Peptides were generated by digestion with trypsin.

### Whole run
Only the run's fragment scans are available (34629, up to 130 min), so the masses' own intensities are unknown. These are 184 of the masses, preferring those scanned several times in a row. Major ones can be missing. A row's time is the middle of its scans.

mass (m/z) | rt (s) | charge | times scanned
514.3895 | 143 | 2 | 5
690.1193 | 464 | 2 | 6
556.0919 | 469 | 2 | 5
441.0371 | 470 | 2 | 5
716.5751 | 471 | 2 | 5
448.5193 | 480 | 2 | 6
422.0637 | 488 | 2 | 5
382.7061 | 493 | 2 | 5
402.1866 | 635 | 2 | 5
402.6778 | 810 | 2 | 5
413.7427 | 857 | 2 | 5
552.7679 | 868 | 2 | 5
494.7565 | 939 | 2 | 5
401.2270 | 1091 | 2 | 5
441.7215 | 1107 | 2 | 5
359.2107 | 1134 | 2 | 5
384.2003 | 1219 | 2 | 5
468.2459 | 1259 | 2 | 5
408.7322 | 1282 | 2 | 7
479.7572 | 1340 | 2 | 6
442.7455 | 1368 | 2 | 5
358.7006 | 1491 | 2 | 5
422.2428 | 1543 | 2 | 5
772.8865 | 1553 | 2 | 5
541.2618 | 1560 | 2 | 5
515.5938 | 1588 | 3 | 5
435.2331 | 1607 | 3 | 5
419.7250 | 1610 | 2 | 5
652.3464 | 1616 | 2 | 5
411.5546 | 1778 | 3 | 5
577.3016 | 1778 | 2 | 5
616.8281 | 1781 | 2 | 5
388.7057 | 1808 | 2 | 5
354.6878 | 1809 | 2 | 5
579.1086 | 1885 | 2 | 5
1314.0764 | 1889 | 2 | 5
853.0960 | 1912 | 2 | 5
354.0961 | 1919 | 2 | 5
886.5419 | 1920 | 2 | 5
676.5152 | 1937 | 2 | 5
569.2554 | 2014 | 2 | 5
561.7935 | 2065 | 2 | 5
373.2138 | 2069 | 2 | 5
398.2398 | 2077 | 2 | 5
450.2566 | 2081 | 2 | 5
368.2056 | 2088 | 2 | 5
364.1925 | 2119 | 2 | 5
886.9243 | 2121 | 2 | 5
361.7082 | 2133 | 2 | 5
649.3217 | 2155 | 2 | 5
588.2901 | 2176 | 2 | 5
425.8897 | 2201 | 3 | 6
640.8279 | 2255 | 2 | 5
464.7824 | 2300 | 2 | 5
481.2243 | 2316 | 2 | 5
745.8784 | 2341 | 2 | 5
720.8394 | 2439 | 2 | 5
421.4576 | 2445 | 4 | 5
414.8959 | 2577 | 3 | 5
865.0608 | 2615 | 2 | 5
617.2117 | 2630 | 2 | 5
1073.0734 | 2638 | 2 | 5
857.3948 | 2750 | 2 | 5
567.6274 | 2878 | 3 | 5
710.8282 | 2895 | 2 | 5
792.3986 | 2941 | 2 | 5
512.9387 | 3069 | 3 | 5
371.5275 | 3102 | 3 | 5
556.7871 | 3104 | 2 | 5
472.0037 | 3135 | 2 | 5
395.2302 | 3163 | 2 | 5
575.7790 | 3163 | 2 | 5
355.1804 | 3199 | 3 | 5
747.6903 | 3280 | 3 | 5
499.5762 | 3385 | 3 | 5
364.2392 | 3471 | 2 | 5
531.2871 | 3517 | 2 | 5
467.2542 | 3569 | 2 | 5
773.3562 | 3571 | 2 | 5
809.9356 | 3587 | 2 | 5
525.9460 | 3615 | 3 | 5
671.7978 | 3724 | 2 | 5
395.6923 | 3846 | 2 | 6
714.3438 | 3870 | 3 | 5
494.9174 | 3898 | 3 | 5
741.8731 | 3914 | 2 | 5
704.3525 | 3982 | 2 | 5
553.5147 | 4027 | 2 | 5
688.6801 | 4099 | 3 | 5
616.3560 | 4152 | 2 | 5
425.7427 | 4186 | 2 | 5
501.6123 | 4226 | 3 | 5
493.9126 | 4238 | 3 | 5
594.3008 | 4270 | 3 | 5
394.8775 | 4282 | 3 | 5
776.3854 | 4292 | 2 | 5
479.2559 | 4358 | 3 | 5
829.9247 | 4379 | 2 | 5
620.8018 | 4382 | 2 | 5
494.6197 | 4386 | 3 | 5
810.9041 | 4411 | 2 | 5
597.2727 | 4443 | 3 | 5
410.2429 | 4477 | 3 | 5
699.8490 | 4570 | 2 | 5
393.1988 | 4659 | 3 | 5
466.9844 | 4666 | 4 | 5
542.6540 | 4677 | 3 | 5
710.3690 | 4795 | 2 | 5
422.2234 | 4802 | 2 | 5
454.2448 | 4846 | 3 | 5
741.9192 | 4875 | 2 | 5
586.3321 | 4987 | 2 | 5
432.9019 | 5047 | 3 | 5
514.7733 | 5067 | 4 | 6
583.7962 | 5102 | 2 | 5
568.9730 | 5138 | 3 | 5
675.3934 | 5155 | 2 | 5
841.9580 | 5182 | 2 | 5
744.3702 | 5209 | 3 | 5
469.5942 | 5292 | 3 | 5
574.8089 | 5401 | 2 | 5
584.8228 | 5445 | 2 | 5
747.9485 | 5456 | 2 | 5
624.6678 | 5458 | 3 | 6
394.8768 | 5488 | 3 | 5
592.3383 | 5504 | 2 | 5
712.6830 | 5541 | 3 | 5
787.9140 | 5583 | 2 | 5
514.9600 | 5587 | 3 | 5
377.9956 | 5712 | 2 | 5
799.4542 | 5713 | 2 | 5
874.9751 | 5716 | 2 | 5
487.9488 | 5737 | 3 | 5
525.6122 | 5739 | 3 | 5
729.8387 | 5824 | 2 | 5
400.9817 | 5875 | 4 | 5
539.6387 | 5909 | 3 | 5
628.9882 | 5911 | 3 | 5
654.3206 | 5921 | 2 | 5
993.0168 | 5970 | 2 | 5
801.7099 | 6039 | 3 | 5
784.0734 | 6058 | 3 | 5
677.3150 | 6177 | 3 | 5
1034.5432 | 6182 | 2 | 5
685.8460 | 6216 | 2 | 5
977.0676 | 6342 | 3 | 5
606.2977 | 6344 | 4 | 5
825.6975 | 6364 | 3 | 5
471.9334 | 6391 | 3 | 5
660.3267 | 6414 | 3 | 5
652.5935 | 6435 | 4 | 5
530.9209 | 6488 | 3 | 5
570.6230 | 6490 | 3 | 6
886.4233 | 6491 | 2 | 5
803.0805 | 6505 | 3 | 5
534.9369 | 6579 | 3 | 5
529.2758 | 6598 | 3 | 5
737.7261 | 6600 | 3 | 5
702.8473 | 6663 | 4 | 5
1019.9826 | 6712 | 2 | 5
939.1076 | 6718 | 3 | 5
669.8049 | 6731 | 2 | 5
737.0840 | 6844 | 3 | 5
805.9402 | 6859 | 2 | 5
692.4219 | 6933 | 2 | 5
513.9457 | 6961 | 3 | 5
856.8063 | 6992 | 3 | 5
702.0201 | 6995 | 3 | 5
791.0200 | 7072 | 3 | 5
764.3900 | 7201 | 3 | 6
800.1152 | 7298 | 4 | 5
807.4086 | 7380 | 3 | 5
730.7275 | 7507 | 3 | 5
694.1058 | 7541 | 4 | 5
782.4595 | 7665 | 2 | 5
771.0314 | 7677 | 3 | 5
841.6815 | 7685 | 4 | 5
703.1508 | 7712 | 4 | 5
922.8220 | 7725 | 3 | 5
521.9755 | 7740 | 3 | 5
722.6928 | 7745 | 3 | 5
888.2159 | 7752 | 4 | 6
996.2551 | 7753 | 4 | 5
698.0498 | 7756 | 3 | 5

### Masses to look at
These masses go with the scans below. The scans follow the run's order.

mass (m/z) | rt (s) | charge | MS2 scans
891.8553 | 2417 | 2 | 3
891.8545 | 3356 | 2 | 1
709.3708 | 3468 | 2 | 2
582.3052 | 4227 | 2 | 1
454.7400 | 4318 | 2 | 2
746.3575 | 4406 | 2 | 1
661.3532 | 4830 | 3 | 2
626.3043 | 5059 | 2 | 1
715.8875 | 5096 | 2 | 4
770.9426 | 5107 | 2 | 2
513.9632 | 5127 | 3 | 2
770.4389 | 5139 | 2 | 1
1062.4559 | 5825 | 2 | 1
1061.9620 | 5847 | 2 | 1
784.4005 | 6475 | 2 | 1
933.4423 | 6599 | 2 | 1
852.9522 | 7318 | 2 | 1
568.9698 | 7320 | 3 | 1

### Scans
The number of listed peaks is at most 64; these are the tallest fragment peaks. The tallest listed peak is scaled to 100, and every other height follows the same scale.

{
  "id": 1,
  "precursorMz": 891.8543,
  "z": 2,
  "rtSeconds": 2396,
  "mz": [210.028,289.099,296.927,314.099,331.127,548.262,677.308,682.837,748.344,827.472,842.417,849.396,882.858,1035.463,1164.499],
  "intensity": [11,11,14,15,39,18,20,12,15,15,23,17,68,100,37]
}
Candidates:
* QSDC(cam)QEGETAEAC(cam)AAR | 0.90
Peak labels:
| m/z | ion |
|---|---|
| 289.099 | int. C(cam)Q |
| 314.099 | b3-NH3 |
| 331.127 | b3 |
| 548.262 | y5 |
| 677.308 | y6 |
| 748.344 | y7 |
| 849.396 | y8 |
| 882.858 | prec-H2O++ |
| 1035.463 | y10 |
| 1164.499 | y11 |

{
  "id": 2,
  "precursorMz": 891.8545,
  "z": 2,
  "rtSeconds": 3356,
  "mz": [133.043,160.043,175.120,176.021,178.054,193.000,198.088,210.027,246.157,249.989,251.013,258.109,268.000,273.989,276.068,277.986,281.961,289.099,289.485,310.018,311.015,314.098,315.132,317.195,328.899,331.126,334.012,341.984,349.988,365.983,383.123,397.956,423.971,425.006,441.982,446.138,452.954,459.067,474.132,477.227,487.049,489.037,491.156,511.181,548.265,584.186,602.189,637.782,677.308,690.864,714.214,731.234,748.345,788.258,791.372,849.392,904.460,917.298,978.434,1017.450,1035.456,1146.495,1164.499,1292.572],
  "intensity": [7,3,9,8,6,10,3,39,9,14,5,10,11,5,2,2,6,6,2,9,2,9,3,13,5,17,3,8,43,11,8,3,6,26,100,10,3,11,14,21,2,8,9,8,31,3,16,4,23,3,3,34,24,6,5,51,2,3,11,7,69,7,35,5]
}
The same precursor as scan 1, but 16 min later. The peaks in common include that scan's b3, y5, y6, y7, y8, y10 and y11.
Candidates:
* QSDC(cam)QEGETAEAC(cam)AAR | 0.99
Peak labels:
| m/z | ion |
|---|---|
| 133.043 | imm(C(cam)) |
| 175.120 | y1 |
| 198.088 | b2-H2O |
| 246.157 | y2 |
| 258.109 | int. QE |
| 276.068 | int. DC(cam) |
| 289.099 | int. C(cam)Q |
| 314.098 | b3-NH3 |
| 315.132 | int. QEG |
| 317.195 | y3 |
| 331.126 | b3 |
| 474.132 | b4-NH3 |
| 477.227 | y4 |
| 491.156 | b4 |
| 548.265 | y5 |
| 602.189 | b5-NH3 |
| 637.782 | y12-H2O++ |
| 677.308 | y6 |
| 731.234 | b6-NH3 |
| 748.345 | y7 |
| 788.258 | b7-NH3 |
| 849.392 | y8 |
| 917.298 | b8-NH3 |
| 978.434 | y9 |
| 1017.450 | y10-H2O |
| 1035.456 | y10 |
| 1146.495 | y11-H2O |
| 1164.499 | y11 |
| 1292.572 | y12 |

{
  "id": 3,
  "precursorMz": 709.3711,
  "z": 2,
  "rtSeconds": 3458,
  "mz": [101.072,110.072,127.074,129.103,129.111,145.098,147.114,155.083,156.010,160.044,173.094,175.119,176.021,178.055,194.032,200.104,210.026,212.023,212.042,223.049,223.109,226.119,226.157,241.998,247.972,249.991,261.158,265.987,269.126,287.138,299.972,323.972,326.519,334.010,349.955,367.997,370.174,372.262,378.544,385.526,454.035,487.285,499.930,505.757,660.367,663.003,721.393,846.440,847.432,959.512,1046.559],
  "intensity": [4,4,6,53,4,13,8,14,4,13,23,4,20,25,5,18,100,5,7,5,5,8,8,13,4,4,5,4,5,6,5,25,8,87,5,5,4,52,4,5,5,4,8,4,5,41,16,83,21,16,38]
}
Candidates:
* ATAQSLPFDDPKK | 0.99
Peak labels:
| m/z | ion |
|---|---|
| 101.072 | imm(Q) |
| 129.103 | y1-H2O |
| 145.098 | a2 |
| 147.114 | y1 |
| 155.083 | b2-H2O |
| 173.094 | b2 |
| 226.119 | b3-H2O |
| 269.126 | int. AQS-H2O |
| 287.138 | int. AQS |
| 372.262 | y3 |
| 487.285 | y4 |
| 846.440 | y7 |
| 959.512 | y8 |
| 1046.559 | y9 |

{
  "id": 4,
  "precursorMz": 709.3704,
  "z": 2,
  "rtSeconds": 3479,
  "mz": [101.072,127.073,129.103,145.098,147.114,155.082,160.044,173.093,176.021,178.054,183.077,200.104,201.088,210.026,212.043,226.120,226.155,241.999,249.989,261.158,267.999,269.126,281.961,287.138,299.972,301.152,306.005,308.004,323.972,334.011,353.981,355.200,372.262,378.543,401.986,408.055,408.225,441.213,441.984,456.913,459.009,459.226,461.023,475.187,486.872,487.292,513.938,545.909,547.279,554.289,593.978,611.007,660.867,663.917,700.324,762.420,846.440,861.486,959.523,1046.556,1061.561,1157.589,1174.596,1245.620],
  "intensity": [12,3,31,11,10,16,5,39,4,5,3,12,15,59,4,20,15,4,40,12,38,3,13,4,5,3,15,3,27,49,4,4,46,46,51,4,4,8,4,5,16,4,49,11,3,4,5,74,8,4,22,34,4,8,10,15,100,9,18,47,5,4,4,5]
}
Same precursor as scan 3 and at about the same time. Shared peaks include that scan's b2, y1, y3, y4, y7, y8 and y9.
Candidates:
* ATAQSLPFDDPKK | 0.99
Peak labels:
| m/z | ion |
|---|---|
| 101.072 | imm(Q) |
| 129.103 | y1-H2O |
| 145.098 | a2 |
| 147.114 | y1 |
| 155.082 | b2-H2O |
| 173.093 | b2 |
| 226.120 | b3-H2O |
| 269.126 | int. AQS-H2O |
| 287.138 | int. AQS |
| 301.152 | int. TAQ |
| 372.262 | y3 |
| 441.213 | b5-H2O |
| 459.226 | b5 |
| 475.187 | int. PFDD |
| 487.292 | y4 |
| 846.440 | y7 |
| 959.523 | y8 |
| 1046.556 | y9 |
| 1157.589 | y10-NH3 |

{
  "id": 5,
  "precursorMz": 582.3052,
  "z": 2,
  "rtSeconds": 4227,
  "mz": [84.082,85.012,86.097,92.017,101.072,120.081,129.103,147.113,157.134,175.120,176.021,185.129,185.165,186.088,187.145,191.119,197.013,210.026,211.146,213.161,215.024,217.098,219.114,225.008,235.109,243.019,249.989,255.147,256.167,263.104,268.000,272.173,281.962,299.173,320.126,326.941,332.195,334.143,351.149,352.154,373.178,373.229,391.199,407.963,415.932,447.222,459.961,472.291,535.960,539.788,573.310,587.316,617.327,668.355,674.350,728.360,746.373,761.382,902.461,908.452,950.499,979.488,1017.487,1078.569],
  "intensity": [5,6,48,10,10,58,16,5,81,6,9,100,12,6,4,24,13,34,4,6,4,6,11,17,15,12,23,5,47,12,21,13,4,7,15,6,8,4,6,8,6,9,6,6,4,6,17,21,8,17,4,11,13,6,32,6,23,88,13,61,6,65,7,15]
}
Candidates:
* ALAFSSDVTPR | 0.99
Peak labels:
| m/z | ion |
|---|---|
| 86.097 | imm(L/I) |
| 120.081 | imm(F) |
| 157.134 | a2 |
| 175.120 | y1 |
| 185.129 | b2 |
| 191.119 | int. AF-CO |
| 217.098 | int. FS-H2O |
| 219.114 | int. AF |
| 235.109 | int. FS |
| 255.147 | y2-NH3 |
| 256.167 | b3 |
| 272.173 | y2 |
| 472.291 | y4 |
| 573.310 | prec-H2O++ |
| 587.316 | y5 |
| 674.350 | y6 |
| 761.382 | y7 |
| 908.452 | y8 |
| 979.488 | y9 |

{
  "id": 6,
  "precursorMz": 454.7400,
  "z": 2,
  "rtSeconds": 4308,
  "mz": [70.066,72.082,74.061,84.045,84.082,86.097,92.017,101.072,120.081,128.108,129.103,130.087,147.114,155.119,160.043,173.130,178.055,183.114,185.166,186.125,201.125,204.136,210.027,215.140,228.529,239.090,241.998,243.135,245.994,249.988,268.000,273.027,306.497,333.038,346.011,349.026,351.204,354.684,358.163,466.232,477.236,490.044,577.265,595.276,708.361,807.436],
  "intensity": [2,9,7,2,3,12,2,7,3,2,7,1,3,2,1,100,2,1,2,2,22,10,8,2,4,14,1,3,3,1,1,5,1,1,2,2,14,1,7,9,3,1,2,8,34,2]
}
Candidates:
* TVLEDFGK | 0.99
Peak labels:
| m/z | ion |
|---|---|
| 72.082 | imm(V) |
| 74.061 | a1 |
| 84.045 | imm(E-H2O) |
| 84.082 | imm(K-NH3) |
| 86.097 | imm(L/I) |
| 120.081 | imm(F) |
| 129.103 | y1-H2O |
| 130.087 | y1-NH3 |
| 147.114 | y1 |
| 173.130 | a2 |
| 183.114 | b2-H2O |
| 186.125 | y2-H2O |
| 201.125 | b2 |
| 204.136 | y2 |
| 215.140 | int. LE-CO |
| 243.135 | int. LE |
| 351.204 | y3 |
| 354.684 | y6++ |
| 358.163 | int. LED |
| 466.232 | y4 |
| 577.265 | y5-H2O |
| 595.276 | y5 |
| 708.361 | y6 |
| 807.436 | y7 |

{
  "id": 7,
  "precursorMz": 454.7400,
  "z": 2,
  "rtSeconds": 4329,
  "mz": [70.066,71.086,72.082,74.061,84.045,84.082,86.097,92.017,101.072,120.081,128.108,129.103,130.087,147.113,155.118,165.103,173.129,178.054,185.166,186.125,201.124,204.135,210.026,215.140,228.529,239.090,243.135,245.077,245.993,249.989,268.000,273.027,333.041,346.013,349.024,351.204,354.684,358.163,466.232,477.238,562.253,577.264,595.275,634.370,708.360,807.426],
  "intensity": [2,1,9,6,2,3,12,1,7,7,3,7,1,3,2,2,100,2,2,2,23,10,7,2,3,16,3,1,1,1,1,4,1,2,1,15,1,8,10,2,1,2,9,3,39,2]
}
Same precursor as scan 6 and at about the same time. Shared peaks include that scan's y1, y2, y3, y4, y5, y6, y6++ and y7.
Candidates:
* TVLEDFGK | 0.99
Peak labels:
| m/z | ion |
|---|---|
| 72.082 | imm(V) |
| 74.061 | a1 |
| 84.045 | imm(E-H2O) |
| 84.082 | imm(K-NH3) |
| 86.097 | imm(L/I) |
| 120.081 | imm(F) |
| 129.103 | y1-H2O |
| 130.087 | y1-NH3 |
| 147.113 | y1 |
| 173.129 | a2 |
| 186.125 | y2-H2O |
| 201.124 | b2 |
| 204.135 | y2 |
| 215.140 | int. LE-CO |
| 243.135 | int. LE |
| 245.077 | int. ED |
| 351.204 | y3 |
| 354.684 | y6++ |
| 358.163 | int. LED |
| 466.232 | y4 |
| 577.264 | y5-H2O |
| 595.275 | y5 |
| 708.360 | y6 |
| 807.426 | y7 |

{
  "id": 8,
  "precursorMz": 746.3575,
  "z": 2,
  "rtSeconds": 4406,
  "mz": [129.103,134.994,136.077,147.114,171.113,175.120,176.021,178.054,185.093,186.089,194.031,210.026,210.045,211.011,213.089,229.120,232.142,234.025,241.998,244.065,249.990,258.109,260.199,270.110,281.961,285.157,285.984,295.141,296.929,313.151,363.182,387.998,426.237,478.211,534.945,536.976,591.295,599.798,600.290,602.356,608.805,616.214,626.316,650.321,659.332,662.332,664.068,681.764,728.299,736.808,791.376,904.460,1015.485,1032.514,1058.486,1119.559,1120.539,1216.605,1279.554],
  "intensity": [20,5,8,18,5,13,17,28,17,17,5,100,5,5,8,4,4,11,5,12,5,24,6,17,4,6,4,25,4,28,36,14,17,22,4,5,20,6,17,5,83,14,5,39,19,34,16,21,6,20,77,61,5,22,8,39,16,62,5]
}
Candidates:
* SSTPSQIEAIDMGR | 0.99
Peak labels:
| m/z | ion |
|---|---|
| 175.120 | y1 |
| 185.093 | int. PS |
| 229.120 | int. ID |
| 232.142 | y2 |
| 258.109 | b3-H2O |
| 295.141 | int. PSQ-H2O |
| 313.151 | int. PSQ |
| 363.182 | y3 |
| 426.237 | int. PSQI |
| 478.211 | y4 |
| 591.295 | y5 |
| 599.798 | y11-H2O++ |
| 600.290 | y11-NH3++ |
| 608.805 | y11++ |
| 626.316 | int. PSQIEA |
| 650.321 | y12-H2O++ |
| 659.332 | y12++ |
| 662.332 | y6 |
| 791.376 | y7 |
| 904.460 | y8 |
| 1015.485 | y9-NH3 |
| 1032.514 | y9 |
| 1119.559 | y10 |
| 1216.605 | y11 |

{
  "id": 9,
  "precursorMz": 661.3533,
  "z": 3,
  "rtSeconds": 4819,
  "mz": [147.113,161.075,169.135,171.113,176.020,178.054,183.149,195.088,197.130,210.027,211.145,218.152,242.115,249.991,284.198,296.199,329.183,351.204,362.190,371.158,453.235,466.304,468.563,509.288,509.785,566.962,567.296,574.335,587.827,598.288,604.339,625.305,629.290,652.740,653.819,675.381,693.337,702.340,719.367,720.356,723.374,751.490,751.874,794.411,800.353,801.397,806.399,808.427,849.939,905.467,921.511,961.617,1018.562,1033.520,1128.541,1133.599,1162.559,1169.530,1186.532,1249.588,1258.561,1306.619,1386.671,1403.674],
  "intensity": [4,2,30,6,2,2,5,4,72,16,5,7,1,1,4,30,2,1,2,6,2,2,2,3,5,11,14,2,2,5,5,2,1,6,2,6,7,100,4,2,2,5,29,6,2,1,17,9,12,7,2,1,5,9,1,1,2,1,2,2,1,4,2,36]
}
Candidates:
* LGIPVVPGSEGAVSDEKEAK | 0.99
Peak labels:
| m/z | ion |
|---|---|
| 147.113 | y1 |
| 169.135 | int. PV-CO |
| 171.113 | b2 |
| 183.149 | int. IP-CO |
| 197.130 | int. PV |
| 211.145 | int. IP |
| 218.152 | y2 |
| 242.115 | int. PGS |
| 284.198 | b3 |
| 296.199 | int. PVV |
| 329.183 | y3-H2O |
| 371.158 | int. PGSE |
| 453.235 | y8++ |
| 566.962 | y17+++ |
| 567.296 | y17+++ 13C |
| 604.339 | y5 |
| 625.305 | y12++ |
| 653.819 | y13++ |
| 693.337 | y14-H2O++ |
| 702.340 | y14++ |
| 719.367 | y6 |
| 751.874 | y15++ |
| 801.397 | y16++ |
| 806.399 | y7 |
| 849.939 | y17++ |
| 905.467 | y8 |
| 1033.520 | y10 |
| 1162.559 | y11 |
| 1249.588 | y12 |
| 1306.619 | y13 |
| 1386.671 | y14-NH3 |
| 1403.674 | y14 |

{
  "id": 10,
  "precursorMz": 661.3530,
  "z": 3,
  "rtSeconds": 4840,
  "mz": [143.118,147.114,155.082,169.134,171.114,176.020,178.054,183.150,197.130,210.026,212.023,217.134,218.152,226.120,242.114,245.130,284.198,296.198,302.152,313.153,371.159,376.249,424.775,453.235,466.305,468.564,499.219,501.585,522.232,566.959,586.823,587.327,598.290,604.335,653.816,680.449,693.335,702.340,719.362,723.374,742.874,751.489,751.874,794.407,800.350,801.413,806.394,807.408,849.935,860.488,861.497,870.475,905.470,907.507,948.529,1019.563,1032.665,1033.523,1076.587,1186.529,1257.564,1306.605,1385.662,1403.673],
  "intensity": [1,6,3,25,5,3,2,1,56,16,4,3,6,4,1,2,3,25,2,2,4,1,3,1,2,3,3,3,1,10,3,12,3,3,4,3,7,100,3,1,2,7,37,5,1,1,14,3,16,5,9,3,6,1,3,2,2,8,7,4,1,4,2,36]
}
Same precursor as scan 9 and at about the same time. The peaks in common include that scan's y10, y13++, y14, y14++, y15++, y16++, y17++ and y17+++.
Candidates:
* LGIPVVPGSEGAVSDEKEAK | 0.99
Peak labels:
| m/z | ion |
|---|---|
| 143.118 | a2 |
| 147.114 | y1 |
| 155.082 | int. PG |
| 169.134 | int. PV-CO |
| 171.114 | b2 |
| 197.130 | int. PV |
| 218.152 | y2 |
| 242.114 | int. PGS |
| 284.198 | b3 |
| 296.198 | int. PVV |
| 371.159 | int. PGSE |
| 453.235 | y8++ |
| 499.219 | int. PGSEGA |
| 566.959 | y17+++ |
| 604.335 | y5 |
| 653.816 | y13++ |
| 693.335 | y14-H2O++ |
| 702.340 | y14++ |
| 719.362 | y6 |
| 742.874 | y15-H2O++ |
| 751.874 | y15++ |
| 801.413 | y16++ |
| 806.394 | y7 |
| 849.935 | y17++ |
| 905.470 | y8 |
| 1033.523 | y10 |
| 1385.662 | y14-H2O |
| 1403.673 | y14 |

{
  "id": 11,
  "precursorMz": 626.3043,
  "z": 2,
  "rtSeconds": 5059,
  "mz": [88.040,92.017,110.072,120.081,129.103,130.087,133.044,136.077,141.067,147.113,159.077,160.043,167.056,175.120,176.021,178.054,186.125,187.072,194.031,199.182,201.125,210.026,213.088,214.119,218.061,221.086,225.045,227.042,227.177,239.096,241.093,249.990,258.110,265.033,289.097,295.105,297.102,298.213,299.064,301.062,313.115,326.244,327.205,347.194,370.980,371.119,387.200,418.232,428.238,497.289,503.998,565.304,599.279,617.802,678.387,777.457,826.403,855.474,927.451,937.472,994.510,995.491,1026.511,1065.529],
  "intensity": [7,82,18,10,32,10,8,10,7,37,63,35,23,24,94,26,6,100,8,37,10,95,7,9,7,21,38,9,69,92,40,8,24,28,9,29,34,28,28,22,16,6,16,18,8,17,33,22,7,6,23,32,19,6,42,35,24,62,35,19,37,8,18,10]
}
Candidates:
* DAAGC(cam)VLFAAEK | 0.99
Peak labels:
| m/z | ion |
|---|---|
| 88.040 | a1 |
| 120.081 | imm(F) |
| 129.103 | y1-H2O |
| 130.087 | y1-NH3 |
| 133.044 | imm(C(cam)) |
| 147.113 | y1 |
| 159.077 | a2 |
| 187.072 | b2 |
| 258.110 | b3 |
| 289.097 | int. AGC(cam) |
| 347.194 | y3 |
| 418.232 | y4 |
| 565.304 | y5 |
| 617.802 | prec-NH3++ |
| 678.387 | y6 |
| 777.457 | y7 |
| 937.472 | y8 |
| 994.510 | y9 |

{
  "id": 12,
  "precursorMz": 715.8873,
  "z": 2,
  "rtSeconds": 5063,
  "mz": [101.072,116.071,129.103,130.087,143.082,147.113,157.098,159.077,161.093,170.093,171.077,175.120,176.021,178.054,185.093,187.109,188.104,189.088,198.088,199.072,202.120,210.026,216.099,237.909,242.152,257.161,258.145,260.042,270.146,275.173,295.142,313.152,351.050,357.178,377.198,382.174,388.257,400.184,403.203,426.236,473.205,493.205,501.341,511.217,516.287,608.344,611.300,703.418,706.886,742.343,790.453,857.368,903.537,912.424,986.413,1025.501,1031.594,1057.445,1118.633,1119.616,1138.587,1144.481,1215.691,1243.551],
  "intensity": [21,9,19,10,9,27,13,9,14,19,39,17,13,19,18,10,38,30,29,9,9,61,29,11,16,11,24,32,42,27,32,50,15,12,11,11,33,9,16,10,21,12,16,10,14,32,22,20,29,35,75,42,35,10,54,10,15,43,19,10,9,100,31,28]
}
Candidates:
* QSPSQISAMILQK | 0.99
Peak labels:
| m/z | ion |
|---|---|
| 101.072 | a1 |
| 129.103 | y1-H2O |
| 130.087 | y1-NH3 |
| 147.113 | y1 |
| 157.098 | int. SP-CO |
| 159.077 | int. SA |
| 185.093 | int. SP |
| 188.104 | a2 |
| 198.088 | b2-H2O |
| 199.072 | b2-NH3 |
| 216.099 | b2 |
| 242.152 | int. QI |
| 257.161 | y2-H2O |
| 258.145 | y2-NH3 |
| 275.173 | y2 |
| 295.142 | b3-H2O |
| 313.152 | b3 |
| 382.174 | b4-H2O |
| 388.257 | y3 |
| 400.184 | b4 |
| 403.203 | int. ISAM |
| 426.236 | int. PSQI |
| 501.341 | y4 |
| 511.217 | b5-NH3 |
| 608.344 | y11++ |
| 703.418 | y6 |
| 706.886 | prec-H2O++ |
| 790.453 | y7 |
| 903.537 | y8 |
| 912.424 | b9-H2O |
| 1031.594 | y9 |
| 1118.633 | y10 |
| 1138.587 | b11-H2O |
| 1215.691 | y11 |
Probable co-eluting peptide: STVSAEDMSFAMR (2+, m/z 716.32): y1 175.120, b2 189.088, y3 377.198, y5 611.300, y6 742.343, y7 857.368, y8 986.413, y9 1057.445, y10 1144.481, y11 1243.551

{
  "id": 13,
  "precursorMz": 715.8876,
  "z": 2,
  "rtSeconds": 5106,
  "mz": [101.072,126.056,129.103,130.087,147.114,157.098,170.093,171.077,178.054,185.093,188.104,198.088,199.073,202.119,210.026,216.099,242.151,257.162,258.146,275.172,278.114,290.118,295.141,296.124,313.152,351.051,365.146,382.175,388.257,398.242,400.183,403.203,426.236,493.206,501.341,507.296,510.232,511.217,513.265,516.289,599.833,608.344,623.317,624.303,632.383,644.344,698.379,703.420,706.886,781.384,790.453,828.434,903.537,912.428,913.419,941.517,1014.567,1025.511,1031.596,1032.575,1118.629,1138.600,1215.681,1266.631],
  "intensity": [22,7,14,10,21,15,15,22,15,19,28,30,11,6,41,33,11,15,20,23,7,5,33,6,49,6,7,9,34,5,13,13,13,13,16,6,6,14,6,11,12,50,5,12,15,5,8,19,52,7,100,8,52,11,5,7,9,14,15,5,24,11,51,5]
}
The same precursor as scan 12. Shared peaks include that scan's y4, y6, y7, y8, y9, y10, y11 and y11++.
Candidates:
* QSPSQISAMILQK | 0.99
Peak labels:
| m/z | ion |
|---|---|
| 101.072 | a1 |
| 129.103 | y1-H2O |
| 130.087 | y1-NH3 |
| 147.114 | y1 |
| 157.098 | int. SP-CO |
| 185.093 | int. SP |
| 188.104 | a2 |
| 198.088 | b2-H2O |
| 199.073 | b2-NH3 |
| 216.099 | b2 |
| 242.151 | int. QI |
| 257.162 | y2-H2O |
| 258.146 | y2-NH3 |
| 275.172 | y2 |
| 290.118 | int. SAM |
| 295.141 | b3-H2O |
| 296.124 | b3-NH3 |
| 313.152 | b3 |
| 382.175 | b4-H2O |
| 388.257 | y3 |
| 400.183 | b4 |
| 403.203 | int. ISAM |
| 426.236 | int. PSQI |
| 501.341 | y4 |
| 507.296 | y9-H2O++ |
| 510.232 | b5-H2O |
| 511.217 | b5-NH3 |
| 513.265 | int. PSQIS |
| 599.833 | y11-NH3++ |
| 608.344 | y11++ |
| 623.317 | b6-H2O |
| 624.303 | b6-NH3 |
| 632.383 | y5 |
| 703.420 | y6 |
| 706.886 | prec-H2O++ |
| 781.384 | b8-H2O |
| 790.453 | y7 |
| 903.537 | y8 |
| 912.428 | b9-H2O |
| 913.419 | b9-NH3 |
| 1014.567 | y9-NH3 |
| 1025.511 | b10-H2O |
| 1031.596 | y9 |
| 1118.629 | y10 |
| 1138.600 | b11-H2O |
| 1215.681 | y11 |

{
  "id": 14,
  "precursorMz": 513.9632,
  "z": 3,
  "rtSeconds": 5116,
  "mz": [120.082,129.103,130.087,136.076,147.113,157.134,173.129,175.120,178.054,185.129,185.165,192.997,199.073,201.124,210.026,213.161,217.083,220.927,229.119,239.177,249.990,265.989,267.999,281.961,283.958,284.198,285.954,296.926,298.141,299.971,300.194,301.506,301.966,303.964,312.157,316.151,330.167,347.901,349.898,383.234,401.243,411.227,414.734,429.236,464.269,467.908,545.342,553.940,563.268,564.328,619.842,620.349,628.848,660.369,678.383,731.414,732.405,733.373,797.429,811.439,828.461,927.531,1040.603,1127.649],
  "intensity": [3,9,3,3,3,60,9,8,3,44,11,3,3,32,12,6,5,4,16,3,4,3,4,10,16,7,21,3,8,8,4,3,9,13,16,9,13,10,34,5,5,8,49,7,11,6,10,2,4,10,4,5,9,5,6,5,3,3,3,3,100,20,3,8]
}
Candidates:
* ALVESIVPADKLER | 0.99
Peak labels:
| m/z | ion |
|---|---|
| 157.134 | a2 |
| 173.129 | int. SI-CO |
| 175.120 | y1 |
| 185.129 | b2 |
| 185.165 | int. LV-CO |
| 199.073 | int. ES-H2O |
| 201.124 | int. SI |
| 213.161 | int. LV |
| 217.083 | int. ES |
| 229.119 | int. VE |
| 284.198 | b3 |
| 298.141 | int. VES-H2O |
| 300.194 | int. SIV |
| 312.157 | int. ESI-H2O |
| 316.151 | int. VES |
| 330.167 | int. ESI |
| 414.734 | y7++ |
| 429.236 | int. LVES |
| 464.269 | y8++ |
| 545.342 | y4 |
| 564.328 | y10++ |
| 619.842 | y11-H2O++ |
| 628.848 | y11++ |
| 660.369 | y5 |
| 678.383 | y12++ |
| 731.414 | y6 |
| 811.439 | y7-NH3 |
| 828.461 | y7 |
| 927.531 | y8 |
| 1127.649 | y10 |

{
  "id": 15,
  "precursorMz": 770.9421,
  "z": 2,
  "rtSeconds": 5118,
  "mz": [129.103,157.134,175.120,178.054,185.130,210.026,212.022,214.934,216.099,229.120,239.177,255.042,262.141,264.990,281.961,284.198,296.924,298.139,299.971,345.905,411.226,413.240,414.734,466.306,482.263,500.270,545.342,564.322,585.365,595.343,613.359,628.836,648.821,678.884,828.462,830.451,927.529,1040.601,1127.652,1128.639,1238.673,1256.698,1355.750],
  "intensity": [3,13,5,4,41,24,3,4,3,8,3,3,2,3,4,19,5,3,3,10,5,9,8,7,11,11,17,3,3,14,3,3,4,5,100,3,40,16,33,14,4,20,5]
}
Candidates:
* ALVESIVPADKLER via the M+1 peak | 0.99
Peak labels:
| m/z | ion |
|---|---|
| 157.134 | a2 |
| 175.120 | y1 |
| 185.130 | b2 |
| 229.120 | int. VE |
| 284.198 | b3 |
| 413.240 | b4 |
| 414.734 | y7++ |
| 482.263 | b5-H2O |
| 500.270 | b5 |
| 545.342 | y4 |
| 564.322 | y10++ |
| 585.365 | a6 |
| 595.343 | b6-H2O |
| 613.359 | b6 |
| 628.836 | y11++ |
| 828.462 | y7 |
| 927.529 | y8 |
| 1040.601 | y9 |
| 1127.652 | y10 |
| 1238.673 | y11-H2O |
| 1256.698 | y11 |
| 1355.750 | y12 |

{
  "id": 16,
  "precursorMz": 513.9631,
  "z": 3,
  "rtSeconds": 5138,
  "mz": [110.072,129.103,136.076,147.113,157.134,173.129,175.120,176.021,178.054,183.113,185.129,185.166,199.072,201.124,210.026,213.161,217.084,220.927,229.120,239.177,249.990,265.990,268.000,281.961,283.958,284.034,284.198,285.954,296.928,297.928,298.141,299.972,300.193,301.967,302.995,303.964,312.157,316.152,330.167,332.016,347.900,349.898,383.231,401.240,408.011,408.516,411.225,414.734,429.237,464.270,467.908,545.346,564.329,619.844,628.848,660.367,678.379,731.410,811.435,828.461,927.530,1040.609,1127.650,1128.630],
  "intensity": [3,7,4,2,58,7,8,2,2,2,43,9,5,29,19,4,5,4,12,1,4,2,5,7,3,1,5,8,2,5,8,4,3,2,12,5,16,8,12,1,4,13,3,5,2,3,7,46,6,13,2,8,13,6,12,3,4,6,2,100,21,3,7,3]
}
Same precursor as scan 14 and at about the same time. The peaks in common include scan 14's y7, y7++, y8, y8++, y10, y10++, y11++ and y12++.
Candidates:
* ALVESIVPADKLER | 0.99
Peak labels:
| m/z | ion |
|---|---|
| 157.134 | a2 |
| 173.129 | int. SI-CO |
| 175.120 | y1 |
| 183.113 | int. SI-H2O |
| 185.129 | b2 |
| 185.166 | int. LV-CO |
| 199.072 | int. ES-H2O |
| 201.124 | int. SI |
| 213.161 | int. LV |
| 217.084 | int. ES |
| 229.120 | int. VE |
| 284.198 | b3 |
| 298.141 | int. VES-H2O |
| 300.193 | int. SIV |
| 312.157 | int. ESI-H2O |
| 316.152 | int. VES |
| 330.167 | int. ESI |
| 414.734 | y7++ |
| 429.237 | int. LVES |
| 464.270 | y8++ |
| 545.346 | y4 |
| 564.329 | y10++ |
| 619.844 | y11-H2O++ |
| 628.848 | y11++ |
| 660.367 | y5 |
| 678.379 | y12++ |
| 731.410 | y6 |
| 811.435 | y7-NH3 |
| 828.461 | y7 |
| 927.530 | y8 |
| 1040.609 | y9 |
| 1127.650 | y10 |

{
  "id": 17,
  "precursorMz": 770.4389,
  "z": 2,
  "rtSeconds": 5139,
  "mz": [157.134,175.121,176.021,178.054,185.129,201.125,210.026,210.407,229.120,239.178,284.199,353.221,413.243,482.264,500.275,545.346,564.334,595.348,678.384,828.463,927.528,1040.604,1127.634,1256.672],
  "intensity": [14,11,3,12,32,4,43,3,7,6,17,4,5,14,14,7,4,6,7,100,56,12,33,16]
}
The same neutral mass as scan 16, at another charge and at about the same time. The peaks in common include scan 16's y1, y4, y7, y8, y9, y10, y10++ and y12++.
Candidates:
* ALVESIVPADKLER | 0.99
Peak labels:
| m/z | ion |
|---|---|
| 157.134 | a2 |
| 175.121 | y1 |
| 185.129 | b2 |
| 201.125 | int. SI |
| 229.120 | int. VE |
| 284.199 | b3 |
| 413.243 | b4 |
| 482.264 | b5-H2O |
| 500.275 | b5 |
| 545.346 | y4 |
| 564.334 | y10++ |
| 595.348 | b6-H2O |
| 678.384 | y12++ |
| 828.463 | y7 |
| 927.528 | y8 |
| 1040.604 | y9 |
| 1127.634 | y10 |
| 1256.672 | y11 |

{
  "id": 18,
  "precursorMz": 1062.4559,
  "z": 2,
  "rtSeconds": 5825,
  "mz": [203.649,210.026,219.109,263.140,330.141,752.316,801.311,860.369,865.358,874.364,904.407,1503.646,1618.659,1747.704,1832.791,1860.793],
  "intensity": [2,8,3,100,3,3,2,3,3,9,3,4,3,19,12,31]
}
Candidates:
* SGGQGGGGMGGGGSRDLDDEIPF via the M+1 peak | 0.60
* other | 0.40
Peak labels:
| m/z | ion |
|---|---|
| 263.140 | y2 |
| 330.141 | b4 |
| 752.316 | b18++ |
| 801.311 | b19-NH3++ |
| 860.369 | y18-NH3++ |
| 865.358 | b20-H2O++ |
| 874.364 | b20++ |
| 1503.646 | b18 |
| 1618.659 | b19 |
| 1747.704 | b20 |
| 1832.791 | a21 |
| 1860.793 | b21 |

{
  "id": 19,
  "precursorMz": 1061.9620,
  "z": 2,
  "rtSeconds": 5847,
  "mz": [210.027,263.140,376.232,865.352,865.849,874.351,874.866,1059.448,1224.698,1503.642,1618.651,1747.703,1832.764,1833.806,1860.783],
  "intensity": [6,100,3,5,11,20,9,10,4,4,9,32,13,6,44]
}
Candidates:
* SGGQGGGGMGGGGSRDLDDEIPF | 0.60
* other | 0.40
Peak labels:
| m/z | ion |
|---|---|
| 263.140 | y2 |
| 865.352 | b20-H2O++ |
| 865.849 | b20-NH3++ |
| 874.351 | b20++ |
| 1503.642 | b18 |
| 1618.651 | b19 |
| 1747.703 | b20 |
| 1860.783 | b21 |

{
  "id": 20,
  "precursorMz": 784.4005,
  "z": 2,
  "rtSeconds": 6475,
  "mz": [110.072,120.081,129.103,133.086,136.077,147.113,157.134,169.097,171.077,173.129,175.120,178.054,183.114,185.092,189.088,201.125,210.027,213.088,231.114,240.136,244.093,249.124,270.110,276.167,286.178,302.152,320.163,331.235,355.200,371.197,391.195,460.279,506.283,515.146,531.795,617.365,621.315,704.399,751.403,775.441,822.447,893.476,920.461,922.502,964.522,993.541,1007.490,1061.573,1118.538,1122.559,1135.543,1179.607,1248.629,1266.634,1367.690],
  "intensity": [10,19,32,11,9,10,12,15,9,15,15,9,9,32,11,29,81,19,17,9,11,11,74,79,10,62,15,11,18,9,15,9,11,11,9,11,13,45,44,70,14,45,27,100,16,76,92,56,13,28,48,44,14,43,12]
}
Candidates:
* LSTSGEAFASLLDTR | 0.99
Peak labels:
| m/z | ion |
|---|---|
| 120.081 | imm(F) |
| 171.077 | int. ST-H2O |
| 173.129 | a2 |
| 175.120 | y1 |
| 183.114 | b2-H2O |
| 189.088 | int. ST |
| 201.125 | b2 |
| 276.167 | y2 |
| 371.197 | b4-H2O |
| 391.195 | y3 |
| 617.365 | y5 |
| 704.399 | y6 |
| 775.441 | y7 |
| 922.502 | y8 |
| 993.541 | y9 |
| 1179.607 | y11 |
| 1248.629 | y12-H2O |
| 1266.634 | y12 |
| 1367.690 | y13 |

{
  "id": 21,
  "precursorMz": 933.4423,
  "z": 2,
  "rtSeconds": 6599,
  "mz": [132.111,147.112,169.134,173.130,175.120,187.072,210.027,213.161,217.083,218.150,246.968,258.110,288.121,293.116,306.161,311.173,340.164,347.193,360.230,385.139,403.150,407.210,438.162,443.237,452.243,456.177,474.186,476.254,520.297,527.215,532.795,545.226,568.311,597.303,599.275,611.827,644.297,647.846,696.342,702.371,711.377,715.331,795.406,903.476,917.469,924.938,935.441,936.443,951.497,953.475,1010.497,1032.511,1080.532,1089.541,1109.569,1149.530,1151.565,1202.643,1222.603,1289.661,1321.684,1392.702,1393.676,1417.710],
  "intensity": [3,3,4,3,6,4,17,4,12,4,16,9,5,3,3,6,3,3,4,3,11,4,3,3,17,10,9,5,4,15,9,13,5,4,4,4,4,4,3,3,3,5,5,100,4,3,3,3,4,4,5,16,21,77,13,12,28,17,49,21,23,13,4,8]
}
Candidates:
* SEADAAVAAYEQELAEAK | 0.99
Peak labels:
| m/z | ion |
|---|---|
| 147.112 | y1 |
| 217.083 | b2 |
| 218.150 | y2 |
| 258.110 | int. ADA |
| 288.121 | b3 |
| 347.193 | y3 |
| 385.139 | b4-H2O |
| 403.150 | b4 |
| 456.177 | b5-H2O |
| 474.186 | b5 |
| 527.215 | b6-H2O |
| 545.226 | b6 |
| 644.297 | b7 |
| 715.331 | b8 |
| 917.469 | y8 |
| 924.938 | prec-NH3++ |
| 1080.532 | y9 |
| 1151.565 | y10 |
| 1222.603 | y11 |
| 1321.684 | y12 |
| 1392.702 | y13 |

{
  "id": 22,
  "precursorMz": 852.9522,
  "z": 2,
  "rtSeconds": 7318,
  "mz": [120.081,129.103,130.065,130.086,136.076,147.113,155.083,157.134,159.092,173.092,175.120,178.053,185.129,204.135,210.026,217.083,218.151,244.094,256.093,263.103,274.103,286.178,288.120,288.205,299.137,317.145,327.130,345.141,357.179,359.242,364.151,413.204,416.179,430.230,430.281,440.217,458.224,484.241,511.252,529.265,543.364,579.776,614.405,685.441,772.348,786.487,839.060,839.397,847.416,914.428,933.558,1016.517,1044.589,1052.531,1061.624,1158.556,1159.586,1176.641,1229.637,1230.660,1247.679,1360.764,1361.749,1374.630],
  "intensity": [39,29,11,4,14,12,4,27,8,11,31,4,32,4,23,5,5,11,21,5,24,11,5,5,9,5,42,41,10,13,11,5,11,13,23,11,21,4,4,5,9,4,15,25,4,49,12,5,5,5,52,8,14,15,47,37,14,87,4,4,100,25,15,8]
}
Candidates:
* GDTALADQFTAAIAAIR | 0.99
Peak labels:
| m/z | ion |
|---|---|
| 120.081 | imm(F) |
| 155.083 | int. TA-H2O |
| 157.134 | int. AL-CO |
| 173.092 | int. TA |
| 175.120 | y1 |
| 185.129 | int. AL |
| 217.083 | int. DT |
| 244.094 | int. DQ |
| 256.093 | b3-H2O |
| 274.103 | b3 |
| 286.178 | int. TAL |
| 288.120 | int. DTA |
| 288.205 | y2 |
| 317.145 | a4 |
| 327.130 | b4-H2O |
| 345.141 | b4 |
| 359.242 | y3 |
| 430.230 | a5 |
| 430.281 | y4 |
| 440.217 | b5-H2O |
| 458.224 | b5 |
| 511.252 | b6-H2O |
| 529.265 | b6 |
| 543.364 | y5 |
| 614.405 | y6 |
| 685.441 | y7 |
| 772.348 | b8 |
| 786.487 | y8 |
| 933.558 | y9 |
| 1044.589 | y10-NH3 |
| 1061.624 | y10 |
| 1176.641 | y11 |
| 1230.660 | y12-NH3 |
| 1247.679 | y12 |
| 1360.764 | y13 |

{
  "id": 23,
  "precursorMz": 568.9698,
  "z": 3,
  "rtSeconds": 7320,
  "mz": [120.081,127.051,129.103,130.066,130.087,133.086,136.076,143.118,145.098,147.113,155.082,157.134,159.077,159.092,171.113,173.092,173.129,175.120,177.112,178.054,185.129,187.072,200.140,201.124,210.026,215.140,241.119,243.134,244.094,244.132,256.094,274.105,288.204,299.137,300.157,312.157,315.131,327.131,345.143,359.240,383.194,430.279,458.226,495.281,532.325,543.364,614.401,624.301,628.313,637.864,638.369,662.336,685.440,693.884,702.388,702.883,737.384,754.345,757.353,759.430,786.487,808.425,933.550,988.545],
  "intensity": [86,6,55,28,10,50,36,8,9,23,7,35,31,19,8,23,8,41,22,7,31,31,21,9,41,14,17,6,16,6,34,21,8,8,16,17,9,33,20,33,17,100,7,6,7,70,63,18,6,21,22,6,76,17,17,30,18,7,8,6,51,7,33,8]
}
The same neutral mass as scan 22, in a different charge state and at about the same time. Recurring here: that scan's y2, y3, y4, y5, y6, y7, y8 and y9.
Candidates:
* GDTALADQFTAAIAAIR | 0.99
Peak labels:
| m/z | ion |
|---|---|
| 120.081 | imm(F) |
| 145.098 | int. TA-CO |
| 155.082 | int. TA-H2O |
| 157.134 | int. AL-CO |
| 159.077 | int. AD-CO |
| 173.092 | int. TA |
| 175.120 | y1 |
| 185.129 | int. AL |
| 187.072 | int. AD |
| 244.094 | int. DQ |
| 244.132 | int. TAA |
| 256.094 | b3-H2O |
| 274.105 | b3 |
| 288.204 | y2 |
| 300.157 | int. LAD |
| 315.131 | int. ADQ |
| 327.131 | b4-H2O |
| 345.143 | b4 |
| 359.240 | y3 |
| 430.279 | y4 |
| 458.226 | b5 |
| 543.364 | y5 |
| 614.401 | y6 |
| 685.440 | y7 |
| 754.345 | b8-H2O |
| 786.487 | y8 |
| 933.550 | y9 |

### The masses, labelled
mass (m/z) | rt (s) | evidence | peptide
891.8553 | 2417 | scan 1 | QSDC(cam)QEGETAEAC(cam)AAR
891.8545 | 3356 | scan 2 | QSDC(cam)QEGETAEAC(cam)AAR
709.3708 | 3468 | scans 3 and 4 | ATAQSLPFDDPKK
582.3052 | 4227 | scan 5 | ALAFSSDVTPR
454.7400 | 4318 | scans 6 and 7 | TVLEDFGK
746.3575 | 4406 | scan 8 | SSTPSQIEAIDMGR
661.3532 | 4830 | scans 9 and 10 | LGIPVVPGSEGAVSDEKEAK
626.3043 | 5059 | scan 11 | DAAGC(cam)VLFAAEK
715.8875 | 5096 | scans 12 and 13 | QSPSQISAMILQK
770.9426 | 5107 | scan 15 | ALVESIVPADKLER via the M+1 peak
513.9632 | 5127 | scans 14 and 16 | ALVESIVPADKLER
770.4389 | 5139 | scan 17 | ALVESIVPADKLER
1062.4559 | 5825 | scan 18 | SGGQGGGGMGGGGSRDLDDEIPF via the M+1 peak (uncertain)
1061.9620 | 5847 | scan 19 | SGGQGGGGMGGGGSRDLDDEIPF (uncertain)
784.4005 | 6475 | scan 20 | LSTSGEAFASLLDTR
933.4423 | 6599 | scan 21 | SEADAAVAAYEQELAEAK
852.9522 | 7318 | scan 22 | GDTALADQFTAAIAAIR
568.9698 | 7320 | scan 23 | GDTALADQFTAAIAAIR